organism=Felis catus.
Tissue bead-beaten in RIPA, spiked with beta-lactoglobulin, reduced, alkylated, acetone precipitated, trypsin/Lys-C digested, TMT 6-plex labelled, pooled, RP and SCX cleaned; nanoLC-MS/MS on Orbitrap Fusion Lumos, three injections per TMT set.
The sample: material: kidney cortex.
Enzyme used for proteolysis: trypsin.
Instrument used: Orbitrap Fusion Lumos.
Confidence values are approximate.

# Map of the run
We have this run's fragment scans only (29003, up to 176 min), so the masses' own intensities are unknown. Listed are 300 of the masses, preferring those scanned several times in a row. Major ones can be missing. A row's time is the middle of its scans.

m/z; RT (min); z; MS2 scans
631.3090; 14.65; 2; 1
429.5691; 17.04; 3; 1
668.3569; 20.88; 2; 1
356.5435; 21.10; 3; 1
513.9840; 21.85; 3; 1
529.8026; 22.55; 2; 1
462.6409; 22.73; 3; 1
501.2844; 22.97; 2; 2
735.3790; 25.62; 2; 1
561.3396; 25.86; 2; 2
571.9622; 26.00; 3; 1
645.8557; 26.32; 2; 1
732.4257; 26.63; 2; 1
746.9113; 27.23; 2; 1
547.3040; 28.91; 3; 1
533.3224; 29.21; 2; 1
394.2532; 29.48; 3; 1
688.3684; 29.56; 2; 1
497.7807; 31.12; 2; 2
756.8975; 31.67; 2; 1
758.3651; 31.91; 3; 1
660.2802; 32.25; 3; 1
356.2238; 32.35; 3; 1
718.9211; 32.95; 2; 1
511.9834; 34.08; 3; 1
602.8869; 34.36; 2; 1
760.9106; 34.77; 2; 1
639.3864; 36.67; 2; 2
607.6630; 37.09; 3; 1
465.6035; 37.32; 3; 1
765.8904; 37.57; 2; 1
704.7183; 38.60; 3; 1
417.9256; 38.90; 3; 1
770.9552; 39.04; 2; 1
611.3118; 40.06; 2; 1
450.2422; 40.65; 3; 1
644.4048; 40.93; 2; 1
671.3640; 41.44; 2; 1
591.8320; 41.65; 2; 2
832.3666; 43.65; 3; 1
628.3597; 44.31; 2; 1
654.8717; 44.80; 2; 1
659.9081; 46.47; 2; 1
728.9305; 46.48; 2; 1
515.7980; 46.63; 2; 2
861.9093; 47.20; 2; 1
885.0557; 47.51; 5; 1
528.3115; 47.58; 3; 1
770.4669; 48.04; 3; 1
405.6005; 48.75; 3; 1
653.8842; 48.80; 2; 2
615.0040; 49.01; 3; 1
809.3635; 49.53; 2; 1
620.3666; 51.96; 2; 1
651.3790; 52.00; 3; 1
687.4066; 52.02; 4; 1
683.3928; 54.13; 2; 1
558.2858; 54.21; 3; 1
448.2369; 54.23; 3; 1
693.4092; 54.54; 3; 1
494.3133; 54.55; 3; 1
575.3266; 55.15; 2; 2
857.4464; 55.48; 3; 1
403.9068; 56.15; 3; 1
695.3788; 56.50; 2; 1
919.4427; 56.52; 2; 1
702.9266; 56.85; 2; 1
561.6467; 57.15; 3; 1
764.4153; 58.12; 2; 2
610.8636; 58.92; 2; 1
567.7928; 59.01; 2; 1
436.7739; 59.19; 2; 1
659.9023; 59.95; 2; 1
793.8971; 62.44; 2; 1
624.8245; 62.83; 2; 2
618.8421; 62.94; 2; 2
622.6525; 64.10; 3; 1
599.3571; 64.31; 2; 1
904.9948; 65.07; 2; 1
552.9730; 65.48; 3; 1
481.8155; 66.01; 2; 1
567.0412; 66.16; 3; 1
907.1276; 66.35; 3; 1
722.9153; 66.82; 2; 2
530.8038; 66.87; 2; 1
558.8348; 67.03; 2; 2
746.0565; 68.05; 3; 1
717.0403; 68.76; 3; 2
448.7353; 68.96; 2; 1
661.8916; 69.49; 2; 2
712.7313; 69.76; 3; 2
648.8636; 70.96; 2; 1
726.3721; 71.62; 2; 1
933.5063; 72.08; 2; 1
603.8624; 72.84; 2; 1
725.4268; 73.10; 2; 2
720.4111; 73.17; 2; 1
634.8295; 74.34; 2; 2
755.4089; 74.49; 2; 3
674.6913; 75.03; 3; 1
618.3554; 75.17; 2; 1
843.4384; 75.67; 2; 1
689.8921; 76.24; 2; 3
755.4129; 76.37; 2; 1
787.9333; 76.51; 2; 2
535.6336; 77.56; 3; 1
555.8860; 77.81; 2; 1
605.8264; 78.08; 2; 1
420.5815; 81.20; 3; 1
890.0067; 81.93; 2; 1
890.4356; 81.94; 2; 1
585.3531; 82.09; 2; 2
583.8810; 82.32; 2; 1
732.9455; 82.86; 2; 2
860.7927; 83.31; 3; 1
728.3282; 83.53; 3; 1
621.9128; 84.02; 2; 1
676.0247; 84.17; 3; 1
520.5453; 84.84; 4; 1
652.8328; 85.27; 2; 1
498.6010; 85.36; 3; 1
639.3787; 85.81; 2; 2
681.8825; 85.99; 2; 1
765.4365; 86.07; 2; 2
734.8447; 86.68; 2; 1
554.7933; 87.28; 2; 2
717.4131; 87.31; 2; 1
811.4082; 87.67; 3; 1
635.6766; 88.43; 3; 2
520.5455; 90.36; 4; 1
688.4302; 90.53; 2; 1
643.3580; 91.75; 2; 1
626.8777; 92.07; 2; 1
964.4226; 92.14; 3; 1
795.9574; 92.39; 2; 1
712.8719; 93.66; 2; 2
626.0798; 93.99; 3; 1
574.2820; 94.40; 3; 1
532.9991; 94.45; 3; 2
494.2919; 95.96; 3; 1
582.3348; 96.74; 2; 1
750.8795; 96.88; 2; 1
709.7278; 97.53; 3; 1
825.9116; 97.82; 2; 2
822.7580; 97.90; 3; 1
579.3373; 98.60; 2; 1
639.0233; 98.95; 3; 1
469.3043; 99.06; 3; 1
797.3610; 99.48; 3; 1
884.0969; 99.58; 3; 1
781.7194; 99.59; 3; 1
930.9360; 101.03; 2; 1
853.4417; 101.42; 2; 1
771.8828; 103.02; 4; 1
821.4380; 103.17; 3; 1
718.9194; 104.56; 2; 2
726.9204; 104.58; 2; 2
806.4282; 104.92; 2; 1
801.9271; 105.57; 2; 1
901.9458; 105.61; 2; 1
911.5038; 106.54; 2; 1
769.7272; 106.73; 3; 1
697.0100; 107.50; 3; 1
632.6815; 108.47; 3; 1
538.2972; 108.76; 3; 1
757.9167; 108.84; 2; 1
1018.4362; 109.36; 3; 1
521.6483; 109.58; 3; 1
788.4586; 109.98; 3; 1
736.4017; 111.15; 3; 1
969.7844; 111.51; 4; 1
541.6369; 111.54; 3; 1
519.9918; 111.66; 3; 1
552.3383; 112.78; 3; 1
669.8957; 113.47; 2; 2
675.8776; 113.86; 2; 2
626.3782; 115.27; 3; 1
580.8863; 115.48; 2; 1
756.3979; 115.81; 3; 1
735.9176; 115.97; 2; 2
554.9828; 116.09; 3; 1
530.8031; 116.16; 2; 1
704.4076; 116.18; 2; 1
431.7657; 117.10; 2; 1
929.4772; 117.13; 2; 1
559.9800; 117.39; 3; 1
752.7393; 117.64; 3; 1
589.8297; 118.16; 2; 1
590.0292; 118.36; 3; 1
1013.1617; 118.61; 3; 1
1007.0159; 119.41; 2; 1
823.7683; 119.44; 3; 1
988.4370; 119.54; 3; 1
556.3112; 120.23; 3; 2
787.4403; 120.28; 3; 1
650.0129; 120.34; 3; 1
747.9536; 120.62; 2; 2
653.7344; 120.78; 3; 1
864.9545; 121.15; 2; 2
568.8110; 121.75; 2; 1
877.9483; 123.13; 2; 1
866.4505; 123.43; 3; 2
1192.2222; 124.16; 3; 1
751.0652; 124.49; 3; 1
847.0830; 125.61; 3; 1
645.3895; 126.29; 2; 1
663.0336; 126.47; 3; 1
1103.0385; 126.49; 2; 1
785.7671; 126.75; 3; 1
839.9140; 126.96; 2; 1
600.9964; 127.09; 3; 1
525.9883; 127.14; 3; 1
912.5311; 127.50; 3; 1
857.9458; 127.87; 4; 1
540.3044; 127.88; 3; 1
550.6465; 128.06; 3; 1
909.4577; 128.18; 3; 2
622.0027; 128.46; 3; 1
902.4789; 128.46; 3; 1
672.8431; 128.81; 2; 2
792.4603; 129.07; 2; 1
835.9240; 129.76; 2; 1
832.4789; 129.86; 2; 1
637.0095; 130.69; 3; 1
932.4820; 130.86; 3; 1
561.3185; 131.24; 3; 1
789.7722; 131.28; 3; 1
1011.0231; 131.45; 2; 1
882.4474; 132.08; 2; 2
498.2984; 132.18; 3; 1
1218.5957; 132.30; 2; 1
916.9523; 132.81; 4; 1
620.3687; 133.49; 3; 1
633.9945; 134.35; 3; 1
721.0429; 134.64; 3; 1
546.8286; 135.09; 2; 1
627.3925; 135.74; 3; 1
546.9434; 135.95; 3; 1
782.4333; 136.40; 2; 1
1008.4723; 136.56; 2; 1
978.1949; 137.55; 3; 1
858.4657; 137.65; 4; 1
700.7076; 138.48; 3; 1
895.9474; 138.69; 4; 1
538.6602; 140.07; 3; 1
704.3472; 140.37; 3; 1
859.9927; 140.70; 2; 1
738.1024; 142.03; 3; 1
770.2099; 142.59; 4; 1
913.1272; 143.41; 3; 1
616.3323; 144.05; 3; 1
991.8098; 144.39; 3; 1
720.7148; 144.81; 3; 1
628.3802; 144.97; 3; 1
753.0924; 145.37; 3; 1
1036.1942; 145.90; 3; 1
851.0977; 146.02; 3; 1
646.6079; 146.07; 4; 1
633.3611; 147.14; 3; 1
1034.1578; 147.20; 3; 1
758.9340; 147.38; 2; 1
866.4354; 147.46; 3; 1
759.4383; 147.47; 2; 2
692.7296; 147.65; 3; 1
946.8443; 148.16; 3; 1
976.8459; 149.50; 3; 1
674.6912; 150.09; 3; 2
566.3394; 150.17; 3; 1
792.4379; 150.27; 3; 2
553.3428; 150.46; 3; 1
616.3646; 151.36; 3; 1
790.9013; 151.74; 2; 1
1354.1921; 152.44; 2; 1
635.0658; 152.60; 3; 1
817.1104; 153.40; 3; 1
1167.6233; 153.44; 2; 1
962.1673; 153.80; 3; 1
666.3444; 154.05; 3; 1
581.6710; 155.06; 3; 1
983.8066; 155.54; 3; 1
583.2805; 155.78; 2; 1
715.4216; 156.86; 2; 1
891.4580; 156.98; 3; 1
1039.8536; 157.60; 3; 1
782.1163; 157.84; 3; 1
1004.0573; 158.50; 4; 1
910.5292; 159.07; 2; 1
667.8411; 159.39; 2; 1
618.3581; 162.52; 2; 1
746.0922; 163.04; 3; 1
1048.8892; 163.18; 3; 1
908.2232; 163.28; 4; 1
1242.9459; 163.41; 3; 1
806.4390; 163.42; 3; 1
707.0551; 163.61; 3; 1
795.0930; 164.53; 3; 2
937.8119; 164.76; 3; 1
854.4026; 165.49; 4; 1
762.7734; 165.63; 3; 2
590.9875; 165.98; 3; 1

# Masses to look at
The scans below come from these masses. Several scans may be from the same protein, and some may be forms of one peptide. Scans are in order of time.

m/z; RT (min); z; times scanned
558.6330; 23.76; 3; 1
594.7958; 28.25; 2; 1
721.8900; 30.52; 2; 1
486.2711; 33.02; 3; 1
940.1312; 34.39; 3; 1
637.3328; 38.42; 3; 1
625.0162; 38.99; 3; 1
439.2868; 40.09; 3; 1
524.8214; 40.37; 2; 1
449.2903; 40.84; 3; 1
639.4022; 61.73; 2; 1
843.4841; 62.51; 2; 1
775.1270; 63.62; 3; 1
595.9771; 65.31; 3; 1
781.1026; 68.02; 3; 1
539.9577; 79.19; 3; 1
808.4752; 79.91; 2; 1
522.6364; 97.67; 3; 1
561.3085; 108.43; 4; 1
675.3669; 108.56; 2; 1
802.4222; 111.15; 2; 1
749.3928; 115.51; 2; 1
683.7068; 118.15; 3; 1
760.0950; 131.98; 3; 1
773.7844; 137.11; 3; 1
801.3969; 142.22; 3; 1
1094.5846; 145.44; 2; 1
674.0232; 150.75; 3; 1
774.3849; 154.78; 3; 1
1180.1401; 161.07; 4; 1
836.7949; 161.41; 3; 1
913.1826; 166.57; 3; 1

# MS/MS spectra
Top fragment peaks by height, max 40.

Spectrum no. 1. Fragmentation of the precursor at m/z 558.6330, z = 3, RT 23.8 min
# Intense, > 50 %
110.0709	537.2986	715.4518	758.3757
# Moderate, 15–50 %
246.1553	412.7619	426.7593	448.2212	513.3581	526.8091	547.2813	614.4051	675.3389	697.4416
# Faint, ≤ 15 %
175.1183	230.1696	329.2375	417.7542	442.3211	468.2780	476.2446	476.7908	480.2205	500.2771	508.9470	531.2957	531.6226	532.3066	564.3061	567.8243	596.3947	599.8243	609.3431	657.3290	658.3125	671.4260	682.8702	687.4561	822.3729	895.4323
Sequences that fit: {"[+229.1629]-VLATTHM[+15.9949]QATEAR": "99%"}
Peak assignments: [(175.1183, "y1 +R"), (246.1553, "y2 +A"), (476.2446, "y4 +TE"), (547.2813, "y5 +A"), (675.3389, "y6 +Q"), (822.3729, "y7 +M[+15.9949]"), (480.2205, "y8++ +H"), (329.2375, "b1 +[+229.1629]-V"), (442.3211, "b2 +L"), (513.3581, "b3 +A"), (614.4051, "b4 +T"), (715.4518, "b5 +T"), (426.7593, "b6++ +H"), (500.2771, "b7++ +M[+15.9949]"), (564.3061, "b8++ +Q"), (599.8243, "b9++ +A"), (657.3290, "y6-H2O"), (658.3125, "y6-NH3"), (758.3757, "y7-CH4SO"), (895.4323, "y8-CH4SO"), (448.2212, "y8-CH4SO++"), (596.3947, "b4-H2O"), (697.4416, "b5-H2O"), (417.7542, "b6-H2O++"), (687.4561, "a5"), (537.2986, "precursor-CH4SO+++"), (110.0709, "H immonium"), (230.1696, "tag ion")]

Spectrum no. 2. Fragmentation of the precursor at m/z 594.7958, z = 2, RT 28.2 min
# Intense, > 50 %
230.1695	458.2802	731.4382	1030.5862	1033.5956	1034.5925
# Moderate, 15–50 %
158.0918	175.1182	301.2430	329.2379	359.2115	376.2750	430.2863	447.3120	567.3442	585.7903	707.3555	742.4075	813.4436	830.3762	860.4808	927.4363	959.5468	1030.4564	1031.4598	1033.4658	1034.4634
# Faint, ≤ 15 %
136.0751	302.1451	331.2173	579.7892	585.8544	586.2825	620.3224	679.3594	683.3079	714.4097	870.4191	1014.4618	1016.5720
Sequences that fit: {"[+229.1629]-EFNSYGSR": "99%"}
Peak assignments: [(175.1182, "y1 +R"), (683.3079, "y6"), (830.3762, "y7 +F"), (359.2115, "b1 +[+229.1629]-E"), (620.3224, "b3 +FN"), (707.3555, "b4 +S"), (870.4191, "b5 +Y"), (927.4363, "b6 +G"), (1014.4618, "b7 +S"), (158.0918, "y1-NH3"), (302.1451, "y3-NH3"), (331.2173, "a1"), (679.3594, "a4"), (585.7903, "precursor-H2O++"), (586.2825, "precursor-NH3++"), (136.0751, "Y immonium"), (230.1695, "tag ion")]

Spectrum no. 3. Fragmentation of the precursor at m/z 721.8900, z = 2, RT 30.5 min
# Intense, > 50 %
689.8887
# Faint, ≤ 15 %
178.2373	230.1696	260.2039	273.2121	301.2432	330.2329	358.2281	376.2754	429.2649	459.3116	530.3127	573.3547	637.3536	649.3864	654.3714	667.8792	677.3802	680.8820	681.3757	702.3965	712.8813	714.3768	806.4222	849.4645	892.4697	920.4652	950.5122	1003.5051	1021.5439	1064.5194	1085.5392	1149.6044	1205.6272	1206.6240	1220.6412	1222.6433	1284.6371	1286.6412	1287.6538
Sequences that fit: {"[+229.1629]-QATFENM[+15.9949]K[+229.1629]": "99%"}
Peak assignments: [(376.2754, "y1 +K[+229.1629]"), (637.3536, "y3 +NM[+15.9949]"), (1085.5392, "y7"), (358.2281, "b1 +[+229.1629]-Q"), (429.2649, "b2 +A"), (530.3127, "b3 +T"), (677.3802, "b4 +F"), (806.4222, "b5 +E"), (920.4652, "b6 +N"), (459.3116, "y2-CH4SO"), (573.3547, "y3-CH4SO"), (702.3965, "y4-CH4SO"), (849.4645, "y5-CH4SO"), (950.5122, "y6-CH4SO"), (1021.5439, "y7-CH4SO"), (1003.5051, "b7-CH4SO"), (330.2329, "a1"), (649.3864, "a4"), (892.4697, "a6"), (689.8887, "precursor-CH4SO++"), (712.8813, "precursor-H2O++"), (230.1696, "tag ion")]

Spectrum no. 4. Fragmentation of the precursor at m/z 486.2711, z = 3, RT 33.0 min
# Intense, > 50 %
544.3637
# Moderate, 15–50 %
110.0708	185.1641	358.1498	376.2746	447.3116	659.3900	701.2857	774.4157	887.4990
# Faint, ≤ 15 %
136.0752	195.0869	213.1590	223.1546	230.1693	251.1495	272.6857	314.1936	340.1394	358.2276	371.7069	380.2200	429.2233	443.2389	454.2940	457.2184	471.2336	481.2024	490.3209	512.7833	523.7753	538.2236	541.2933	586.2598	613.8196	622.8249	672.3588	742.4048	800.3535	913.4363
Sequences that fit: {"IVYGHLDDPAK[+229.1629]": "99%"}
Peak assignments: [(376.2746, "y1 +K[+229.1629]"), (447.3116, "y2 +A"), (544.3637, "y3 +P"), (272.6857, "y3++"), (659.3900, "y4 +D"), (774.4157, "y5 +D"), (887.4990, "y6 +L"), (512.7833, "y7++ +H"), (541.2933, "y8++ +G"), (622.8249, "y9++ +Y"), (672.3588, "y10++ +V"), (213.1590, "b2 +IV"), (913.4363, "b8"), (457.2184, "b8++"), (613.8196, "y9-H2O++"), (185.1641, "a2"), (195.0869, "GH internal"), (223.1546, "HL-CO internal"), (251.1495, "HL internal"), (358.1498, "YGH internal"), (471.2336, "YGHL internal"), (481.2024, "HLDD internal"), (110.0708, "H immonium"), (136.0752, "Y immonium"), (230.1693, "tag ion")]

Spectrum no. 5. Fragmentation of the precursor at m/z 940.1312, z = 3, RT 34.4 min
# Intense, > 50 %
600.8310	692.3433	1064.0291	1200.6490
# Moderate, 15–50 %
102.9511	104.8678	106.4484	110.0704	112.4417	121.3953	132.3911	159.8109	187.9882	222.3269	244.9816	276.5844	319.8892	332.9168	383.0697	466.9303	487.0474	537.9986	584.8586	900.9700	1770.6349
Sequences that fit: {"[+229.1629]-AEFDPGQDTYQHPPK[+229.1629]DSSGQR": "60%"}
Peak assignments: [(1200.6490, "y9"), (600.8310, "y9++"), (1064.0291, "y17++"), (692.3433, "b4"), (110.0704, "H immonium")]

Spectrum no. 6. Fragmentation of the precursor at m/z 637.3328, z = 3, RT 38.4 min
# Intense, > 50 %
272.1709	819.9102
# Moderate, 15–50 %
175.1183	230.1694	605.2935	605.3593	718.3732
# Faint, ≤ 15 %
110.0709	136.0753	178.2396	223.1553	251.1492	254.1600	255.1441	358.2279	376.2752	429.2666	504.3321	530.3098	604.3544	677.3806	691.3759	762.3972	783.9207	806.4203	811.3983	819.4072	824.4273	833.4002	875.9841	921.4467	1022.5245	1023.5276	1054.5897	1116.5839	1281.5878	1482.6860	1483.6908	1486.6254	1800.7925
Relative to scan 3, the neutral mass is about 467.21 Da heavier. The peaks in common include scan 3's b1, b2, b3, b4 and b5.
Sequences that fit: {"[+229.1629]-QATFEN[+0.9840]MK[+229.1629]NDPR": "95%"}
Peak assignments: [(175.1183, "y1 +R"), (272.1709, "y2 +P"), (358.2279, "b1 +[+229.1629]-Q"), (429.2666, "b2 +A"), (530.3098, "b3 +T"), (677.3806, "b4 +F"), (806.4203, "b5 +E"), (921.4467, "b6 +N[+0.9840]"), (762.3972, "b9++ +MK[+229.1629]N"), (819.9102, "b10++ +D"), (254.1600, "y2-H2O"), (255.1441, "y2-NH3"), (811.3983, "b10-NH3++"), (718.3732, "N[+0.9840]MK[+229.1629]N internal"), (230.1694, "tag ion")]

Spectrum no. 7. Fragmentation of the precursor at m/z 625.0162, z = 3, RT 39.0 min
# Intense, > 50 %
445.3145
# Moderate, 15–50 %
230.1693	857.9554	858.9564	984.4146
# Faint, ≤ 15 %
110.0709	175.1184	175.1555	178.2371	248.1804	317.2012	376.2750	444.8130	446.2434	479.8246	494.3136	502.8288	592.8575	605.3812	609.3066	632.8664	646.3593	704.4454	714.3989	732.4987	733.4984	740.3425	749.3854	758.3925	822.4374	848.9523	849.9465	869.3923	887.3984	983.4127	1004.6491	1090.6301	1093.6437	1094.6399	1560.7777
Sequences that fit: {"[+229.1629]-SEYMEN[+0.9840]GVK[+229.1629]K[+229.1629]": "99%"}
Peak assignments: [(376.2750, "y1 +K[+229.1629]"), (445.3145, "y4++ +GVK[+229.1629]"), (1004.6491, "y5 +N[+0.9840]"), (502.8288, "y5++"), (632.8664, "y7++ +ME"), (714.3989, "y8++ +Y"), (317.2012, "b1 +[+229.1629]-S"), (446.2434, "b2 +E"), (609.3066, "b3 +Y"), (740.3425, "b4 +M"), (869.3923, "b5 +E"), (984.4146, "b6 +N[+0.9840]"), (749.3854, "b9++ +GVK[+229.1629]"), (494.3136, "y5-NH3++"), (230.1693, "tag ion")]

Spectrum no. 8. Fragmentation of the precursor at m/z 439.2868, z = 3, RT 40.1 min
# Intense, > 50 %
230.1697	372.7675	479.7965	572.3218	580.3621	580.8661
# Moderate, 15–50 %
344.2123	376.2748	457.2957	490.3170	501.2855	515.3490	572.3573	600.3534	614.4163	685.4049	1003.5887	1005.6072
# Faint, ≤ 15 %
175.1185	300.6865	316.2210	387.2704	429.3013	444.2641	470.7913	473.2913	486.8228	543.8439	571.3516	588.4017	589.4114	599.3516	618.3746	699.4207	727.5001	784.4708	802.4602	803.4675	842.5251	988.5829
Sequences that fit: {"[+229.1629]-NIDIVRK[+229.1629]": "99%"}
Peak assignments: [(376.2748, "y1 +K[+229.1629]"), (372.7675, "y4++ +IVR"), (486.8228, "y6++ +ID"), (344.2123, "b1 +[+229.1629]-N"), (457.2957, "b2 +I"), (572.3218, "b3 +D"), (685.4049, "b4 +I"), (784.4708, "b5 +V"), (470.7913, "b6++ +R"), (515.3490, "y2-NH3"), (614.4163, "y3-NH3"), (727.5001, "y4-NH3"), (842.5251, "y5-NH3"), (429.3013, "a2"), (230.1697, "tag ion")]

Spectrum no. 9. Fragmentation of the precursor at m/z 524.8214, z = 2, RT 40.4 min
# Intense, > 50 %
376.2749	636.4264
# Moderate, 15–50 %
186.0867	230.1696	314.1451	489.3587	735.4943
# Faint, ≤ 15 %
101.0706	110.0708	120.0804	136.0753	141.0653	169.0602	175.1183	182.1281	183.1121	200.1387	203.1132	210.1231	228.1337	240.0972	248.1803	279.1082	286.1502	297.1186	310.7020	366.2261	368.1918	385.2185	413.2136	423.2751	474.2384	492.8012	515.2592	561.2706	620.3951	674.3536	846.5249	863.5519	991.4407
Sequences that fit: {"GQQVFLK[+229.1629]": "99%"}
Peak assignments: [(376.2749, "y1 +K[+229.1629]"), (489.3587, "y2 +L"), (636.4264, "y3 +F"), (735.4943, "y4 +V"), (863.5519, "y5 +Q"), (186.0867, "b2 +GQ"), (314.1451, "b3 +Q"), (413.2136, "b4 +V"), (846.5249, "y5-NH3"), (169.0602, "b2-NH3"), (297.1186, "b3-NH3"), (286.1502, "a3"), (385.2185, "a4"), (200.1387, "QV-CO internal"), (228.1337, "QV internal"), (101.0706, "Q immonium"), (120.0804, "F immonium"), (230.1696, "tag ion")]

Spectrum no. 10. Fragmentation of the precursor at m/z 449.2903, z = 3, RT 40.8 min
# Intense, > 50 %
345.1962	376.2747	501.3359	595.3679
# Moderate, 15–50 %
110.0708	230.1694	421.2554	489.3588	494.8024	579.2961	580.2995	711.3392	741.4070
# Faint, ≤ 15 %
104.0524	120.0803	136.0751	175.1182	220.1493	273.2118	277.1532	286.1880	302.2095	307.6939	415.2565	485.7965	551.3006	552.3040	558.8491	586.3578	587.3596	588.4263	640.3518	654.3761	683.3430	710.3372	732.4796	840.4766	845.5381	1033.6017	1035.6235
Sequences that fit: {"[+229.1629]-DLRGSVLK[+229.1629]": "99%"}
Peak assignments: [(376.2747, "y1 +K[+229.1629]"), (489.3588, "y2 +L"), (588.4263, "y3 +V"), (732.4796, "y5 +GS"), (501.3359, "y7++ +LR"), (345.1962, "b1 +[+229.1629]-D"), (307.6939, "b3++ +LR"), (485.7965, "b7++"), (654.3761, "b4-NH3"), (741.4070, "b5-NH3"), (840.4766, "b6-NH3"), (230.1694, "tag ion")]

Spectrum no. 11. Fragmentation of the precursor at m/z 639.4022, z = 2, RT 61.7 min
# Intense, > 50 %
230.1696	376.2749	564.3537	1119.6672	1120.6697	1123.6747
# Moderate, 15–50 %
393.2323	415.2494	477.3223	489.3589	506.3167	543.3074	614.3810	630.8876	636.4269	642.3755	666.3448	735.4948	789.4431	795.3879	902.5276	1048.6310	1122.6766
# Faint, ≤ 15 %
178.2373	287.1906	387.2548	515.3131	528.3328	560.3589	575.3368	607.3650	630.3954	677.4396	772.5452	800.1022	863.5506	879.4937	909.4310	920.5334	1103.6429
Compared with scan 9, this peptide measures about 229.16 Da heavier. The peaks in common include that scan's y1, y2, y3, y4 and y5. Shifted by that mass: scan 9's b2 to 415.2494, b3 to 543.3074, b4 to 642.3755.
Sequences that fit: {"[+229.1629]-GQQVFLK[+229.1629]": "99%"}
Peak assignments: [(376.2749, "y1 +K[+229.1629]"), (489.3589, "y2 +L"), (636.4269, "y3 +F"), (735.4948, "y4 +V"), (863.5506, "y5 +Q"), (287.1906, "b1 +[+229.1629]-G"), (415.2494, "b2 +Q"), (543.3074, "b3 +Q"), (642.3755, "b4 +V"), (789.4431, "b5 +F"), (902.5276, "b6 +L"), (387.2548, "a2"), (515.3131, "a3"), (614.3810, "a4"), (630.3954, "precursor-H2O++"), (630.8876, "precursor-NH3++"), (230.1696, "tag ion")]

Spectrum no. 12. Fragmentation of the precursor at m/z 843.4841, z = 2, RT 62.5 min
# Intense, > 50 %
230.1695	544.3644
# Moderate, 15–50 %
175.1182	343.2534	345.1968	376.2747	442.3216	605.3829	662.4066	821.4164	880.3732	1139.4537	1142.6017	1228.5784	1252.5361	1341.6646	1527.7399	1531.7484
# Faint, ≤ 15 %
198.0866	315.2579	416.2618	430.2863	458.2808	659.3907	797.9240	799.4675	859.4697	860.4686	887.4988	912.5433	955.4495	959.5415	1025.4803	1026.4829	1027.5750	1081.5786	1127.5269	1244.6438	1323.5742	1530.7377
Relative to scan 4, this peptide measures about 229.16 Da heavier. Shared peaks include that scan's y1, y3, y4 and y6. Shifted by that mass: that scan's b2 to 442.3216, b8 to 1142.6017.
Sequences that fit: {"[+229.1629]-IVYGHLDDPAK[+229.1629]": "99%"}
Peak assignments: [(376.2747, "y1 +K[+229.1629]"), (544.3644, "y3 +PA"), (659.3907, "y4 +D"), (887.4988, "y6 +LD"), (1081.5786, "y8 +GH"), (1244.6438, "y9 +Y"), (343.2534, "b1 +[+229.1629]-I"), (442.3216, "b2 +V"), (605.3829, "b3 +Y"), (662.4066, "b4 +G"), (799.4675, "b5 +H"), (912.5433, "b6 +L"), (1027.5750, "b7 +D"), (1142.6017, "b8 +D"), (430.2863, "y2-NH3"), (315.2579, "a1"), (230.1695, "tag ion")]

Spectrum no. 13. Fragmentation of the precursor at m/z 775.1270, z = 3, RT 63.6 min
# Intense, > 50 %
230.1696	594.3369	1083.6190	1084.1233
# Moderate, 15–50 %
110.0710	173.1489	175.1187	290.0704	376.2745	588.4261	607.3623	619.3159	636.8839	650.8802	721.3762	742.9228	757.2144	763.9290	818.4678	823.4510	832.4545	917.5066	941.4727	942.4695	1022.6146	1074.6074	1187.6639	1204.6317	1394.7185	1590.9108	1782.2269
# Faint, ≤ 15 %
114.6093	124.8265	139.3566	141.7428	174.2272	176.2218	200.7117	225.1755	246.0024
Sequences that fit: {"[+229.1629]-AEVEGK[+229.1629]DLPEHAVLK[+229.1629] selected as M+1": "99%"}
Peak assignments: [(376.2745, "y1 +K[+229.1629]"), (588.4261, "y3 +VL"), (1022.6146, "y7"), (1187.6639, "b7"), (594.3369, "b7++"), (650.8802, "b8++ +L"), (763.9290, "b10++ +PE"), (832.4545, "b11++ +H"), (917.5066, "b13++ +AV"), (823.4510, "b11-H2O++"), (110.0710, "H immonium"), (230.1696, "tag ion")]

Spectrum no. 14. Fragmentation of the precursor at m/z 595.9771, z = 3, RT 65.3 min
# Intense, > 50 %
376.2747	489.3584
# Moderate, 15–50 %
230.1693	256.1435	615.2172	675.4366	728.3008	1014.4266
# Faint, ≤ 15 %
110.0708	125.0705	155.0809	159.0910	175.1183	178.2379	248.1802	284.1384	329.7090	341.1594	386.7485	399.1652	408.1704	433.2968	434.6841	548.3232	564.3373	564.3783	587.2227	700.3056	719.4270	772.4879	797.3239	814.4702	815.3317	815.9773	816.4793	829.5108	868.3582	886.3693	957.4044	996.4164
Sequences that fit: {"C[+57.0215]TTDHISAAGPWLK[+229.1629]": "99%"}
Peak assignments: [(376.2747, "y1 +K[+229.1629]"), (489.3584, "y2 +L"), (675.4366, "y3 +W"), (772.4879, "y4 +P"), (386.7485, "y4++"), (829.5108, "y5 +G"), (615.2172, "b5"), (728.3008, "b6 +I"), (815.3317, "b7 +S"), (408.1704, "b7++"), (886.3693, "b8 +A"), (957.4044, "b9 +A"), (1014.4266, "b10 +G"), (329.7090, "y3-NH3++"), (797.3239, "b7-H2O"), (399.1652, "b7-H2O++"), (868.3582, "b8-H2O"), (434.6841, "b8-H2O++"), (996.4164, "b10-H2O"), (587.2227, "a5"), (700.3056, "a6"), (155.0809, "GP internal"), (256.1435, "PW-CO internal"), (284.1384, "PW internal"), (341.1594, "GPW internal"), (110.0708, "H immonium"), (159.0910, "W immonium"), (230.1693, "tag ion")]

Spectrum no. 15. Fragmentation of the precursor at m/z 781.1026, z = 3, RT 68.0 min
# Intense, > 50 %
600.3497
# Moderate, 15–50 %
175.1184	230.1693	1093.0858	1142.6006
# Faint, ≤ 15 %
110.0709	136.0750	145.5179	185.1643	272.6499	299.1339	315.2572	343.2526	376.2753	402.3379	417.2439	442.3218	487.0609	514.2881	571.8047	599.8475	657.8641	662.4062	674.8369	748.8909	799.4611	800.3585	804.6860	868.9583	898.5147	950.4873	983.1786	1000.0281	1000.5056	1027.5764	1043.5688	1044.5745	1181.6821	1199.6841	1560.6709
Against scan 12, the neutral mass is about 655.33 Da heavier. Recurring here: that scan's b1, b2, b4, b5, b7 and b8. Moved by the same mass: scan 12's y3 to 1199.6841 (y8 here).
Sequences that fit: {"[+229.1629]-IVYGHLDDPAK[+229.1629]QEIER": "99%"}
Peak assignments: [(175.1184, "y1 +R"), (417.2439, "y3 +IE"), (1199.6841, "y8"), (600.3497, "y8++"), (657.8641, "y9++ +D"), (868.9583, "y13++"), (950.4873, "y14++ +Y"), (1000.0281, "y15++ +V"), (343.2526, "b1 +[+229.1629]-I"), (442.3218, "b2 +V"), (662.4062, "b4 +YG"), (799.4611, "b5 +H"), (1027.5764, "b7 +LD"), (514.2881, "b7++"), (1142.6006, "b8 +D"), (571.8047, "b8++"), (898.5147, "b12++"), (1181.6821, "y8-H2O"), (315.2572, "a1"), (110.0709, "H immonium"), (136.0750, "Y immonium"), (230.1693, "tag ion")]

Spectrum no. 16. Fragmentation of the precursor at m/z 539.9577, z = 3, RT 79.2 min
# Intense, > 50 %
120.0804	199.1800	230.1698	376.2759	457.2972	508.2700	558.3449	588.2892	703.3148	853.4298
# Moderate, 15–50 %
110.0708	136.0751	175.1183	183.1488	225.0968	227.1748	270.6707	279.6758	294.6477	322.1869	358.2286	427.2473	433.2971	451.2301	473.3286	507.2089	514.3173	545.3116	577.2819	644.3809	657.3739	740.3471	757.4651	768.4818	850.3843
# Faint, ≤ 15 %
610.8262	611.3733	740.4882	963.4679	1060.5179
Sequences that fit: {"[+229.1629]-QVTPLFN[+0.9840]HFER": "99%"}
Peak assignments: [(175.1183, "y1 +R"), (451.2301, "y3 +FE"), (588.2892, "y4 +H"), (294.6477, "y4++"), (703.3148, "y5 +N[+0.9840]"), (850.3843, "y6 +F"), (963.4679, "y7 +L"), (1060.5179, "y8 +P"), (358.2286, "b1 +[+229.1629]-Q"), (457.2972, "b2 +V"), (558.3449, "b3 +T"), (768.4818, "b5 +PL"), (740.4882, "a5"), (110.0708, "H immonium"), (120.0804, "F immonium"), (230.1698, "tag ion")]

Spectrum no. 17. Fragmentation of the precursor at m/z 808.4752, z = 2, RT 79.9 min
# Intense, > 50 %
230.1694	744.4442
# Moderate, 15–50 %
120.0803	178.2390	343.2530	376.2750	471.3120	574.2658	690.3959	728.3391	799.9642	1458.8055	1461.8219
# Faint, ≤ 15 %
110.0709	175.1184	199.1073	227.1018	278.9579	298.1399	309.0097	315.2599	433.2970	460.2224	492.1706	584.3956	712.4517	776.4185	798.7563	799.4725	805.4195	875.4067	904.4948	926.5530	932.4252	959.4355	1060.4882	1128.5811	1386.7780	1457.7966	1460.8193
Sequences that fit: {"[+229.1629]-LQIQVDEQGK[+229.1629]": "99%"}
Peak assignments: [(376.2750, "y1 +K[+229.1629]"), (433.2970, "y2 +G"), (690.3959, "y4 +EQ"), (805.4195, "y5 +D"), (904.4948, "y6 +V"), (343.2530, "b1 +[+229.1629]-L"), (471.3120, "b2 +Q"), (584.3956, "b3 +I"), (712.4517, "b4 +Q"), (926.5530, "b6 +VD"), (315.2599, "a1"), (799.4725, "precursor-H2O++"), (799.9642, "precursor-NH3++"), (230.1694, "tag ion")]

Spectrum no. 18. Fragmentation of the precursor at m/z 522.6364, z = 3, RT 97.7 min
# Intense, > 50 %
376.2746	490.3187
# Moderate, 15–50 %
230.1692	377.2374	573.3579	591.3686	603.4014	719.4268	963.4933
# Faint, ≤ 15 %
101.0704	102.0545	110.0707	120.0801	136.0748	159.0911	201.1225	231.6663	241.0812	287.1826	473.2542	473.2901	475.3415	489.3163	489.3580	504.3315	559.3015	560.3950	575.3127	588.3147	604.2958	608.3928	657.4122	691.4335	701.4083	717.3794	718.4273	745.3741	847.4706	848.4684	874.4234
Sequences that fit: {"[+229.1629]-FITQEDLNK[+229.1629]": "99%"}
Peak assignments: [(376.2746, "y1 +K[+229.1629]"), (603.4014, "y3 +LN"), (718.4273, "y4 +D"), (847.4706, "y5 +E"), (377.2374, "b1 +[+229.1629]-F"), (490.3187, "b2 +I"), (591.3686, "b3 +T"), (719.4268, "b4 +Q"), (848.4684, "b5 +E"), (963.4933, "b6 +D"), (473.2901, "y2-NH3"), (573.3579, "b3-H2O"), (691.4335, "a4"), (101.0704, "Q immonium"), (102.0545, "E immonium"), (120.0801, "F immonium"), (230.1692, "tag ion")]

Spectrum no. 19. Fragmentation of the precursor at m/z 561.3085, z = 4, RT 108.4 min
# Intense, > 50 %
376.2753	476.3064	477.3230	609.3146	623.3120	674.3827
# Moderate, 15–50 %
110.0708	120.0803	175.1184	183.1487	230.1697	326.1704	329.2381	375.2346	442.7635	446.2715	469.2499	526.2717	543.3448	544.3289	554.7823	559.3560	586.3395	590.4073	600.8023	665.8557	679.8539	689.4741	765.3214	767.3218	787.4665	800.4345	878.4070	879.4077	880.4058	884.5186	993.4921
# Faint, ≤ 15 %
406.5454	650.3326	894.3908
Sequences that fit: {"[+229.1629]-LNEVDHNGHLPLDLALSR": "99%"}
Peak assignments: [(175.1184, "y1 +R"), (375.2346, "y3 +LS"), (446.2715, "y4 +A"), (559.3560, "y5 +L"), (674.3827, "y6 +D"), (787.4665, "y7 +L"), (884.5186, "y8 +P"), (442.7635, "y8++"), (586.3395, "b3 +[+229.1629]-LNE"), (800.4345, "b5 +VD"), (469.2499, "b6++ +H"), (526.2717, "b7++ +N"), (554.7823, "b8++ +G"), (623.3120, "b9++ +H"), (679.8539, "b10++ +L"), (326.1704, "PLD internal"), (110.0708, "H immonium"), (230.1697, "tag ion")]

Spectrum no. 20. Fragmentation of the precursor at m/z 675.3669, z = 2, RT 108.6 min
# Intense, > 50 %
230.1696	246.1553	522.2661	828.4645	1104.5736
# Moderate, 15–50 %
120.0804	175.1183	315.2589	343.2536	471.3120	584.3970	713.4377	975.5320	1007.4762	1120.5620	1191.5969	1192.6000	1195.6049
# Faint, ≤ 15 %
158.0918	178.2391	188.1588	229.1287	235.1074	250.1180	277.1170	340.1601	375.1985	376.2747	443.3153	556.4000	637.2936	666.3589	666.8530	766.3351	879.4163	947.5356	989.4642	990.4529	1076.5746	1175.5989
Sequences that fit: {"[+229.1629]-LQIEDFEAR": "99%"}
Peak assignments: [(175.1183, "y1 +R"), (246.1553, "y2 +A"), (375.1985, "y3 +E"), (522.2661, "y4 +F"), (637.2936, "y5 +D"), (766.3351, "y6 +E"), (879.4163, "y7 +I"), (1007.4762, "y8 +Q"), (343.2536, "b1 +[+229.1629]-L"), (471.3120, "b2 +Q"), (584.3970, "b3 +I"), (713.4377, "b4 +E"), (828.4645, "b5 +D"), (975.5320, "b6 +F"), (1104.5736, "b7 +E"), (158.0918, "y1-NH3"), (229.1287, "y2-NH3"), (989.4642, "y8-H2O"), (990.4529, "y8-NH3"), (315.2589, "a1"), (443.3153, "a2"), (556.4000, "a3"), (947.5356, "a6"), (1076.5746, "a7"), (666.3589, "precursor-H2O++"), (666.8530, "precursor-NH3++"), (277.1170, "FE internal"), (120.0804, "F immonium"), (230.1696, "tag ion")]

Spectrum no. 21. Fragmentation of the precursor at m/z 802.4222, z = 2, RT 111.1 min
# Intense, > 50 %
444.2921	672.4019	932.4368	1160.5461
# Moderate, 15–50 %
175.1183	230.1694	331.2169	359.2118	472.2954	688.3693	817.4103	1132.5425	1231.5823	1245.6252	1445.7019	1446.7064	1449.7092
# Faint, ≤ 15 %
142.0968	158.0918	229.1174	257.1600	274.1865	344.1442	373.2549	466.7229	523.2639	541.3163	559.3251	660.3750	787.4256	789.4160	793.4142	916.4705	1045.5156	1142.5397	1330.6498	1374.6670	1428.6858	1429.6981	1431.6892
Sequences that fit: {"[+229.1629]-ELSEEDLDAVVR": "99%"}
Peak assignments: [(175.1183, "y1 +R"), (274.1865, "y2 +V"), (373.2549, "y3 +V"), (444.2921, "y4 +A"), (672.4019, "y6 +LD"), (787.4256, "y7 +D"), (916.4705, "y8 +E"), (523.2639, "y9++ +E"), (1132.5425, "y10 +S"), (1245.6252, "y11 +L"), (359.2118, "b1 +[+229.1629]-E"), (472.2954, "b2 +L"), (559.3251, "b3 +S"), (688.3693, "b4 +E"), (817.4103, "b5 +E"), (932.4368, "b6 +D"), (1045.5156, "b7 +L"), (1160.5461, "b8 +D"), (1231.5823, "b9 +A"), (1330.6498, "b10 +V"), (158.0918, "y1-NH3"), (257.1600, "y2-NH3"), (541.3163, "b3-H2O"), (1142.5397, "b8-H2O"), (331.2169, "a1"), (660.3750, "a4"), (789.4160, "a5"), (793.4142, "precursor-H2O++"), (229.1174, "DL internal"), (344.1442, "DLD internal"), (230.1694, "tag ion")]

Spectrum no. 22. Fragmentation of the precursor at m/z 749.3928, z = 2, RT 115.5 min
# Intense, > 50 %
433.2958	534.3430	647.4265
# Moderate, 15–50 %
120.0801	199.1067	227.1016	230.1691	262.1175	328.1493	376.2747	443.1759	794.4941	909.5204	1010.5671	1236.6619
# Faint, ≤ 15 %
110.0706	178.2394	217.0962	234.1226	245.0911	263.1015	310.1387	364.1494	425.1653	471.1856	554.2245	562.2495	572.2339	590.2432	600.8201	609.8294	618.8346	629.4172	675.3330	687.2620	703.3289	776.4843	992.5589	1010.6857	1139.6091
Sequences that fit: {"FNPETDFLTGK[+229.1629]": "99%"}
Peak assignments: [(376.2747, "y1 +K[+229.1629]"), (433.2958, "y2 +G"), (534.3430, "y3 +T"), (647.4265, "y4 +L"), (794.4941, "y5 +F"), (909.5204, "y6 +D"), (1010.5671, "y7 +T"), (1139.6091, "y8 +E"), (1236.6619, "y9 +P"), (618.8346, "y9++"), (262.1175, "b2 +FN"), (629.4172, "y4-H2O"), (776.4843, "y5-H2O"), (992.5589, "y7-H2O"), (609.8294, "y9-H2O++"), (245.0911, "b2-NH3"), (471.1856, "b4-NH3"), (572.2339, "b5-NH3"), (687.2620, "b6-NH3"), (234.1226, "a2"), (199.1067, "PE-CO internal"), (227.1016, "PE internal"), (263.1015, "DF internal"), (310.1387, "PET-H2O internal"), (328.1493, "PET internal"), (364.1494, "TDF internal"), (443.1759, "PETD internal"), (590.2432, "PETDF internal"), (703.3289, "PETDFL internal"), (120.0801, "F immonium"), (230.1691, "tag ion")]

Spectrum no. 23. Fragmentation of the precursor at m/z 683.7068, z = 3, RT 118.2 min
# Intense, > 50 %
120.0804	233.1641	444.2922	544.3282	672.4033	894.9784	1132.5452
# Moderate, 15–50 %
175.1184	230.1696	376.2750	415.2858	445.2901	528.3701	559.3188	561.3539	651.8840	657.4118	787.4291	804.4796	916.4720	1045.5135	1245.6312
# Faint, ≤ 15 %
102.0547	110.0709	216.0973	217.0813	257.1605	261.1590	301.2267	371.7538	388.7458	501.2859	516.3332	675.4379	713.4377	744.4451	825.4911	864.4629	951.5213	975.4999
Against scan 21, the neutral mass is about 445.27 Da heavier. The peaks in common include that scan's y1, y4, y6, y7, y8, y10 and y11. Shifted by that mass: scan 21's b1 to 804.4796 (b5 here).
Sequences that fit: {"FLGK[+229.1629]ELSEEDLDAVVR": "99%"}
Peak assignments: [(175.1184, "y1 +R"), (444.2922, "y4 +AVV"), (559.3188, "y5 +D"), (672.4033, "y6 +L"), (787.4291, "y7 +D"), (916.4720, "y8 +E"), (1045.5135, "y9 +E"), (1132.5452, "y10 +S"), (1245.6312, "y11 +L"), (894.9784, "y14++ +GK[+229.1629]E"), (951.5213, "y15++ +L"), (261.1590, "b2 +FL"), (675.4379, "b4 +GK[+229.1629]"), (804.4796, "b5 +E"), (257.1605, "y2-NH3"), (233.1641, "a2"), (217.0813, "SE internal"), (415.2858, "GK[+229.1629] internal"), (528.3701, "LGK[+229.1629] internal"), (544.3282, "GK[+229.1629]E internal"), (657.4118, "LGK[+229.1629]E internal"), (102.0547, "E immonium"), (120.0804, "F immonium"), (230.1696, "tag ion")]

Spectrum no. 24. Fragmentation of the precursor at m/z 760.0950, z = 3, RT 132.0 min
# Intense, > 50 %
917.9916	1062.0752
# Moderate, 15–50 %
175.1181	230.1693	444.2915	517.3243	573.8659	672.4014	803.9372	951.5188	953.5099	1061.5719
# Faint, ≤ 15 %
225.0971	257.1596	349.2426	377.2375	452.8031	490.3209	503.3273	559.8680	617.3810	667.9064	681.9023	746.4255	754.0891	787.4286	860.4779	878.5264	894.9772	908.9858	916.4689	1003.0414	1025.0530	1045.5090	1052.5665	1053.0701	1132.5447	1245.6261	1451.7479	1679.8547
Compared with scan 23, this peptide measures about 229.16 Da heavier. Shared peaks include scan 23's y6, y7, y8, y9, y10, y11, y14++ and y15++. Shifted by that mass: scan 23's b2 to 490.3209.
Sequences that fit: {"[+229.1629]-FLGK[+229.1629]ELSEEDLDAVVR": "99%"}
Peak assignments: [(175.1181, "y1 +R"), (444.2915, "y4 +AVV"), (672.4014, "y6 +LD"), (787.4286, "y7 +D"), (916.4689, "y8 +E"), (1045.5090, "y9 +E"), (1132.5447, "y10 +S"), (1245.6261, "y11 +L"), (894.9772, "y14++ +GK[+229.1629]E"), (951.5188, "y15++ +L"), (377.2375, "b1 +[+229.1629]-F"), (490.3209, "b2 +L"), (452.8031, "b4++ +GK[+229.1629]"), (517.3243, "b5++ +E"), (573.8659, "b6++ +L"), (617.3810, "b7++ +S"), (681.9023, "b8++ +E"), (746.4255, "b9++ +E"), (803.9372, "b10++ +D"), (860.4779, "b11++ +L"), (917.9916, "b12++ +D"), (953.5099, "b13++ +A"), (1003.0414, "b14++ +V"), (257.1596, "y2-NH3"), (908.9858, "b12-H2O++"), (349.2426, "a1"), (754.0891, "precursor-H2O+++"), (230.1693, "tag ion")]

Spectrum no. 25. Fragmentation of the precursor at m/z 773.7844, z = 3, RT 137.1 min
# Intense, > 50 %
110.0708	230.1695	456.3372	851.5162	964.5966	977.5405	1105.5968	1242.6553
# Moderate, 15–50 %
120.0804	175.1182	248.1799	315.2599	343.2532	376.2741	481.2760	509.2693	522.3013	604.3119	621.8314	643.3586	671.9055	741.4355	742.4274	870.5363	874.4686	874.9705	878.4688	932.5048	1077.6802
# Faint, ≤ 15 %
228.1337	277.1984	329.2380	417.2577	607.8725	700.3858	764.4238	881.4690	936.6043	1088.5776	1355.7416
Sequences that fit: {"[+229.1629]-IIPPGSGIIHQVNLEYLAR": "99%"}
Peak assignments: [(175.1182, "y1 +R"), (522.3013, "y4 +YLA"), (764.4238, "y6 +LE"), (878.4688, "y7 +N"), (977.5405, "y8 +V"), (1105.5968, "y9 +Q"), (1242.6553, "y10 +H"), (621.8314, "y10++"), (1355.7416, "y11 +I"), (932.5048, "y17++"), (343.2532, "b1 +[+229.1629]-I"), (456.3372, "b2 +I"), (851.5162, "b7"), (964.5966, "b8 +I"), (1077.6802, "b9 +I"), (607.8725, "b10++ +H"), (671.9055, "b11++ +Q"), (1088.5776, "y9-NH3"), (874.9705, "y16-H2O++"), (315.2599, "a1"), (936.6043, "a8"), (228.1337, "QV internal"), (509.2693, "PPGSGI internal"), (110.0708, "H immonium"), (230.1695, "tag ion")]

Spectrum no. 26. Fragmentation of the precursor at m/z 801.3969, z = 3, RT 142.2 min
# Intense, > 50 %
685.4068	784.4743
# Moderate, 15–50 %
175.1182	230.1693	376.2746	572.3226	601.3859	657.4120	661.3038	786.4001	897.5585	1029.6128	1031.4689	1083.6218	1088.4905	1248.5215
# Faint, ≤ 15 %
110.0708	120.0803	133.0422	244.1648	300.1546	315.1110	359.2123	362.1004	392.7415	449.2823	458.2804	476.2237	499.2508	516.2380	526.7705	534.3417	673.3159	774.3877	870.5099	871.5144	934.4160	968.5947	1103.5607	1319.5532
Sequences that fit: {"[+229.1629]-EVGGIVLAN[+0.9840]AC[+57.0215]GPC[+57.0215]IGQWDR": "99%"}
Peak assignments: [(175.1182, "y1 +R"), (476.2237, "y3 +WD"), (661.3038, "y5 +GQ"), (774.3877, "y6 +I"), (934.4160, "y7 +C[+57.0215]"), (1031.4689, "y8 +P"), (516.2380, "y8++"), (1088.4905, "y9 +G"), (1248.5215, "y10 +C[+57.0215]"), (1319.5532, "y11 +A"), (359.2123, "b1 +[+229.1629]-E"), (458.2804, "b2 +V"), (572.3226, "b4 +GG"), (685.4068, "b5 +I"), (784.4743, "b6 +V"), (897.5585, "b7 +L"), (968.5947, "b8 +A"), (1083.6218, "b9 +N[+0.9840]"), (657.4120, "a5"), (300.1546, "LAN[+0.9840] internal"), (315.1110, "C[+57.0215]GP internal"), (133.0422, "C(cam) immonium"), (230.1693, "tag ion")]

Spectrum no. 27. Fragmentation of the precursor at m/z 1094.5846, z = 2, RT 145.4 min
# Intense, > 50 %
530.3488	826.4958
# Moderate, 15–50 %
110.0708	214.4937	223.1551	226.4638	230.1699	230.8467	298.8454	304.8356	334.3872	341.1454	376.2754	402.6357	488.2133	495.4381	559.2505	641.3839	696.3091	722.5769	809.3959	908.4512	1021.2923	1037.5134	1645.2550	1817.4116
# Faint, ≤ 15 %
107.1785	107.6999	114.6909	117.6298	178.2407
Sequences that fit: {"[+42.0106]-SNPFAHLVEPLDPAQPGK[+229.1629]": "99%"}
Peak assignments: [(376.2754, "y1 +K[+229.1629]"), (530.3488, "y3 +PG"), (826.4958, "y6 +PAQ"), (341.1454, "b3 +[+42.0106]-SNP"), (488.2133, "b4 +F"), (559.2505, "b5 +A"), (696.3091, "b6 +H"), (809.3959, "b7 +L"), (1037.5134, "b9 +VE"), (641.3839, "y4-NH3"), (110.0708, "H immonium"), (230.1699, "tag ion")]

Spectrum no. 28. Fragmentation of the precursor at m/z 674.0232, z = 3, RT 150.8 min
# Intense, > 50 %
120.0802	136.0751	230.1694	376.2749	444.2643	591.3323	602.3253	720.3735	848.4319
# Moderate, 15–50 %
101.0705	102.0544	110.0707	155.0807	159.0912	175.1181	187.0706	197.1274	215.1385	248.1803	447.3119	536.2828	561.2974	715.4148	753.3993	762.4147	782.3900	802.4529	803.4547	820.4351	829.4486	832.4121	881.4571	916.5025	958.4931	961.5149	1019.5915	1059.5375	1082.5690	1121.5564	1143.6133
Sequences that fit: {"[+229.1629]-VDFEQLTENLGQLER": "99%"}
Peak assignments: [(175.1181, "y1 +R"), (602.3253, "y5"), (829.4486, "y7 +NL"), (958.4931, "y8 +E"), (1059.5375, "y9 +T"), (444.2643, "b2 +[+229.1629]-VD"), (591.3323, "b3 +F"), (720.3735, "b4 +E"), (848.4319, "b5 +Q"), (961.5149, "b6 +L"), (820.4351, "a5"), (197.1274, "LT-H2O internal"), (215.1385, "LT internal"), (101.0705, "Q immonium"), (102.0544, "E immonium"), (120.0802, "F immonium"), (230.1694, "tag ion")]

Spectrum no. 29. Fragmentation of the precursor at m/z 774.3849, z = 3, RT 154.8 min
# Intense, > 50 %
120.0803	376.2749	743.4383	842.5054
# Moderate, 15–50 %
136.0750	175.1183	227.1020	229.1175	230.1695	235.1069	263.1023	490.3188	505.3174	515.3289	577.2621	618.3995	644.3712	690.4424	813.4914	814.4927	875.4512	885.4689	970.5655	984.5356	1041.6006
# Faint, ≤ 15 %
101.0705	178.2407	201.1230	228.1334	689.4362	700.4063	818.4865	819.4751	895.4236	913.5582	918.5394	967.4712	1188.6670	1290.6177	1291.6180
Sequences that fit: {"DFSNLSQDPEFAQVVELNLR": "99%"}
Peak assignments: [(175.1183, "y1 +R"), (515.3289, "y4 +LNL"), (644.3712, "y5 +E"), (743.4383, "y6 +V"), (842.5054, "y7 +V"), (970.5655, "y8 +Q"), (1041.6006, "y9 +A"), (1188.6670, "y10 +F"), (263.1023, "b2 +DF"), (577.2621, "b5 +SNL"), (235.1069, "a2"), (201.1230, "LS internal"), (227.1020, "PE internal"), (228.1334, "NL internal"), (229.1175, "VE internal"), (101.0705, "Q immonium"), (120.0803, "F immonium")]

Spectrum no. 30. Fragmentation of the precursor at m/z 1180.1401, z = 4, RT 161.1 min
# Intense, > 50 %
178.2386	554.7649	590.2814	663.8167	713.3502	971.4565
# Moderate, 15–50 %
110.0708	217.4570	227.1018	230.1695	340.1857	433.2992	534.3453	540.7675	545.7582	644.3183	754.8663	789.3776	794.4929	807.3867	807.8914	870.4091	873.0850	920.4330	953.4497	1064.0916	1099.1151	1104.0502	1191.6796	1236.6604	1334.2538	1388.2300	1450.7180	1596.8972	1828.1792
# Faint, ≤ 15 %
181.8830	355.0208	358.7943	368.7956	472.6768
Compared with scan 22, the neutral mass is about 3219.76 Da heavier. The peaks in common include that scan's y2, y3, y5 and y9.
Sequences that fit: {"[+229.1629]-NDANPETHAFVTSPEIVTALAIAGTLK[+229.1629]FNPETDFLTGK[+229.1629]": "90%"}
Peak assignments: [(433.2992, "y2 +GK[+229.1629]"), (534.3453, "y3 +T"), (794.4929, "y5 +FL"), (1236.6604, "y9"), (1099.1151, "y16++"), (644.3183, "b4"), (870.4091, "b6 +PE"), (971.4565, "b7 +T"), (554.7649, "b8++ +H"), (590.2814, "b9++ +A"), (663.8167, "b10++ +F"), (713.3502, "b11++ +V"), (807.3867, "b13++ +TS"), (920.4330, "b15++ +PE"), (953.4497, "b7-H2O"), (545.7582, "b8-H2O++"), (754.8663, "b12-H2O++"), (1104.0502, "b19-NH3++"), (227.1018, "PE internal"), (340.1857, "PEI internal"), (110.0708, "H immonium"), (230.1695, "tag ion"), (807.8914, "b13++ isotope")]

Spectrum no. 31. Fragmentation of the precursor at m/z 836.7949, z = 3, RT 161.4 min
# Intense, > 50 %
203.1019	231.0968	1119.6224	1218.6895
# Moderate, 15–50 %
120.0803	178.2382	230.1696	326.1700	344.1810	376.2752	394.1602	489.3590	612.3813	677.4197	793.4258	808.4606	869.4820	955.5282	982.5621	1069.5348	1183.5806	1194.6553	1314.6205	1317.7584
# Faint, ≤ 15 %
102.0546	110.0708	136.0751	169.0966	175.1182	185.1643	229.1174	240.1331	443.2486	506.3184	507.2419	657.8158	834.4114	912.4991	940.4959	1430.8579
Sequences that fit: {"TELVELTEYLVVHLQEPLVAGR": "99%"}
Peak assignments: [(175.1182, "y1 +R"), (612.3813, "y6"), (869.4820, "y8 +QE"), (982.5621, "y9 +L"), (1119.6224, "y10 +H"), (1218.6895, "y11 +V"), (1317.7584, "y12 +V"), (912.4991, "y16++"), (231.0968, "b2 +TE"), (344.1810, "b3 +L"), (443.2486, "b4 +V"), (326.1700, "b3-H2O"), (203.1019, "a2"), (229.1174, "VE internal"), (394.1602, "TEY internal"), (507.2419, "LTEY internal"), (102.0546, "E immonium"), (110.0708, "H immonium"), (136.0751, "Y immonium")]

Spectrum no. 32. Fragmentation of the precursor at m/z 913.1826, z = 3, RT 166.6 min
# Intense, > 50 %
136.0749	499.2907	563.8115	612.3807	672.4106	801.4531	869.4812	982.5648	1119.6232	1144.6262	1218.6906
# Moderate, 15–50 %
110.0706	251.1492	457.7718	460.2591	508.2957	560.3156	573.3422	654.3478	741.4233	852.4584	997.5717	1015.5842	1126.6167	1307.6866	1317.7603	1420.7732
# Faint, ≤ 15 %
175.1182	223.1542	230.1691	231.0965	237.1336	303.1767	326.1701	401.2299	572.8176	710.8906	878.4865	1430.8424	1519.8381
Compared with scan 31, the neutral mass is about 229.16 Da heavier. Shared peaks include that scan's y1, y6, y8, y9, y10, y11 and y12. Shifted by that mass: that scan's b2 to 460.2591, b3 to 573.3422, b4 to 672.4106.
Sequences that fit: {"[+229.1629]-TELVELTEYLVVHLQEPLVAGR": "99%"}
Peak assignments: [(175.1182, "y1 +R"), (303.1767, "y3 +AG"), (612.3807, "y6 +PLV"), (741.4233, "y7 +E"), (869.4812, "y8 +Q"), (982.5648, "y9 +L"), (1119.6232, "y10 +H"), (560.3156, "y10++"), (1218.6906, "y11 +V"), (1317.7603, "y12 +V"), (1430.8424, "y13 +L"), (460.2591, "b2 +[+229.1629]-TE"), (573.3422, "b3 +L"), (672.4106, "b4 +V"), (801.4531, "b5 +E"), (1015.5842, "b7 +LT"), (1144.6262, "b8 +E"), (1307.6866, "b9 +Y"), (1420.7732, "b10 +L"), (1519.8381, "b11 +V"), (878.4865, "b13++ +VH"), (852.4584, "y8-NH3"), (997.5717, "b7-H2O"), (1126.6167, "b8-H2O"), (223.1542, "HL-CO internal"), (231.0965, "TE internal"), (237.1336, "VH internal"), (251.1492, "HL internal"), (110.0706, "H immonium"), (136.0749, "Y immonium"), (230.1691, "tag ion")]

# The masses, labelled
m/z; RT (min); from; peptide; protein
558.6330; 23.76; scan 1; [+229.1629]-VLATTHM[+15.9949]QATEAR; ANPEP
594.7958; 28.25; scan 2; [+229.1629]-EFNSYGSR; ACO1
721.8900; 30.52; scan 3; [+229.1629]-QATFENM[+15.9949]K[+229.1629]; Sulfotransferase (A0ABI7XJ22)
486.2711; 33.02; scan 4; IVYGHLDDPAK[+229.1629]; ACO2
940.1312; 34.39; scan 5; [+229.1629]-AEFDPGQDTYQHPPK[+229.1629]DSSGQR (uncertain); ACO2, if the peptide is right
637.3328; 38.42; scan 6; [+229.1629]-QATFEN[+0.9840]MK[+229.1629]NDPR; Sulfotransferase (A0ABI7XJ22)
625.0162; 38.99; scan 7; [+229.1629]-SEYMEN[+0.9840]GVK[+229.1629]K[+229.1629]; ANPEP
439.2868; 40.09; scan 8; [+229.1629]-NIDIVRK[+229.1629]; ACO2
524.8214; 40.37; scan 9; GQQVFLK[+229.1629]; ACO1
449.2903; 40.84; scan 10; [+229.1629]-DLRGSVLK[+229.1629]; Sulfotransferase (A0ABI7XJ22)
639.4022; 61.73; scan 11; [+229.1629]-GQQVFLK[+229.1629]; ACO1
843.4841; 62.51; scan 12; [+229.1629]-IVYGHLDDPAK[+229.1629]; ACO2
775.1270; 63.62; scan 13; [+229.1629]-AEVEGK[+229.1629]DLPEHAVLK[+229.1629] selected as M+1; HNRNPU
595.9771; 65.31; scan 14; C[+57.0215]TTDHISAAGPWLK[+229.1629]; ACO2
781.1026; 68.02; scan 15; [+229.1629]-IVYGHLDDPAK[+229.1629]QEIER; ACO2
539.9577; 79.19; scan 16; [+229.1629]-QVTPLFN[+0.9840]HFER; ANPEP
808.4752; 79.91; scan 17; [+229.1629]-LQIQVDEQGK[+229.1629]; ISCU
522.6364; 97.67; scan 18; [+229.1629]-FITQEDLNK[+229.1629]; HSPA4L
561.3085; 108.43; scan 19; [+229.1629]-LNEVDHNGHLPLDLALSR; ANKFY1
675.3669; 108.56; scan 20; [+229.1629]-LQIEDFEAR; NDUFA13
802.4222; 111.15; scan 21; [+229.1629]-ELSEEDLDAVVR; Sulfotransferase (A0ABI7XJ22)
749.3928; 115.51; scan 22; FNPETDFLTGK[+229.1629]; ACO2
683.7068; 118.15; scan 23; FLGK[+229.1629]ELSEEDLDAVVR; Sulfotransferase (A0ABI7XJ22)
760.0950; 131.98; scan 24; [+229.1629]-FLGK[+229.1629]ELSEEDLDAVVR; Sulfotransferase (A0ABI7XJ22)
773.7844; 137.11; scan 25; [+229.1629]-IIPPGSGIIHQVNLEYLAR; ACO1
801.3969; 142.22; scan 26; [+229.1629]-EVGGIVLAN[+0.9840]AC[+57.0215]GPC[+57.0215]IGQWDR; ACO2
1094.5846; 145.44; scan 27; [+42.0106]-SNPFAHLVEPLDPAQPGK[+229.1629]; ACO1
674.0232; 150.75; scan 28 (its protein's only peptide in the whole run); [+229.1629]-VDFEQLTENLGQLER; FHOD1 (rests on one peptide)
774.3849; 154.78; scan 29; DFSNLSQDPEFAQVVELNLR; ACO1
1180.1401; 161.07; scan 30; [+229.1629]-NDANPETHAFVTSPEIVTALAIAGTLK[+229.1629]FNPETDFLTGK[+229.1629]; ACO2
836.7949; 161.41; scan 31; TELVELTEYLVVHLQEPLVAGR; ANPEP
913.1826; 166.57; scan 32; [+229.1629]-TELVELTEYLVVHLQEPLVAGR; ANPEP

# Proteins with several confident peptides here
- Scans 1, 7, 16, 31 and 32: 4 peptides of Aminopeptidase N (ANPEP, P79171). These scans cover residues 152-173, 195-217 and 726-736 of its 967 residues.
- Scans 2, 9, 11, 25, 27 and 29: 5 peptides of Iron-responsive element-binding protein 1 (ACO1, A0ABI7X6T6). These scans cover residues 2-19, 169-187, 345-364, 614-620 and 738-745 of its 922 residues.
- Scans 3, 6, 10, 21, 23 and 24: 5 peptides of Sulfotransferase (LOC101091113, A0ABI7XJ22). These scans cover residues 208-215 and 219-246 of its 308 residues.
- Scans 4, 8, 12, 14, 15, 22, 26 and 30: 7 peptides of Aconitate hydratase, mitochondrial (ACO2, A0ABI8ADN6). These scans cover residues 58-64, 76-91, 445-464, 487-524 and 599-612 of its 788 residues. Scan 5 may belong here too.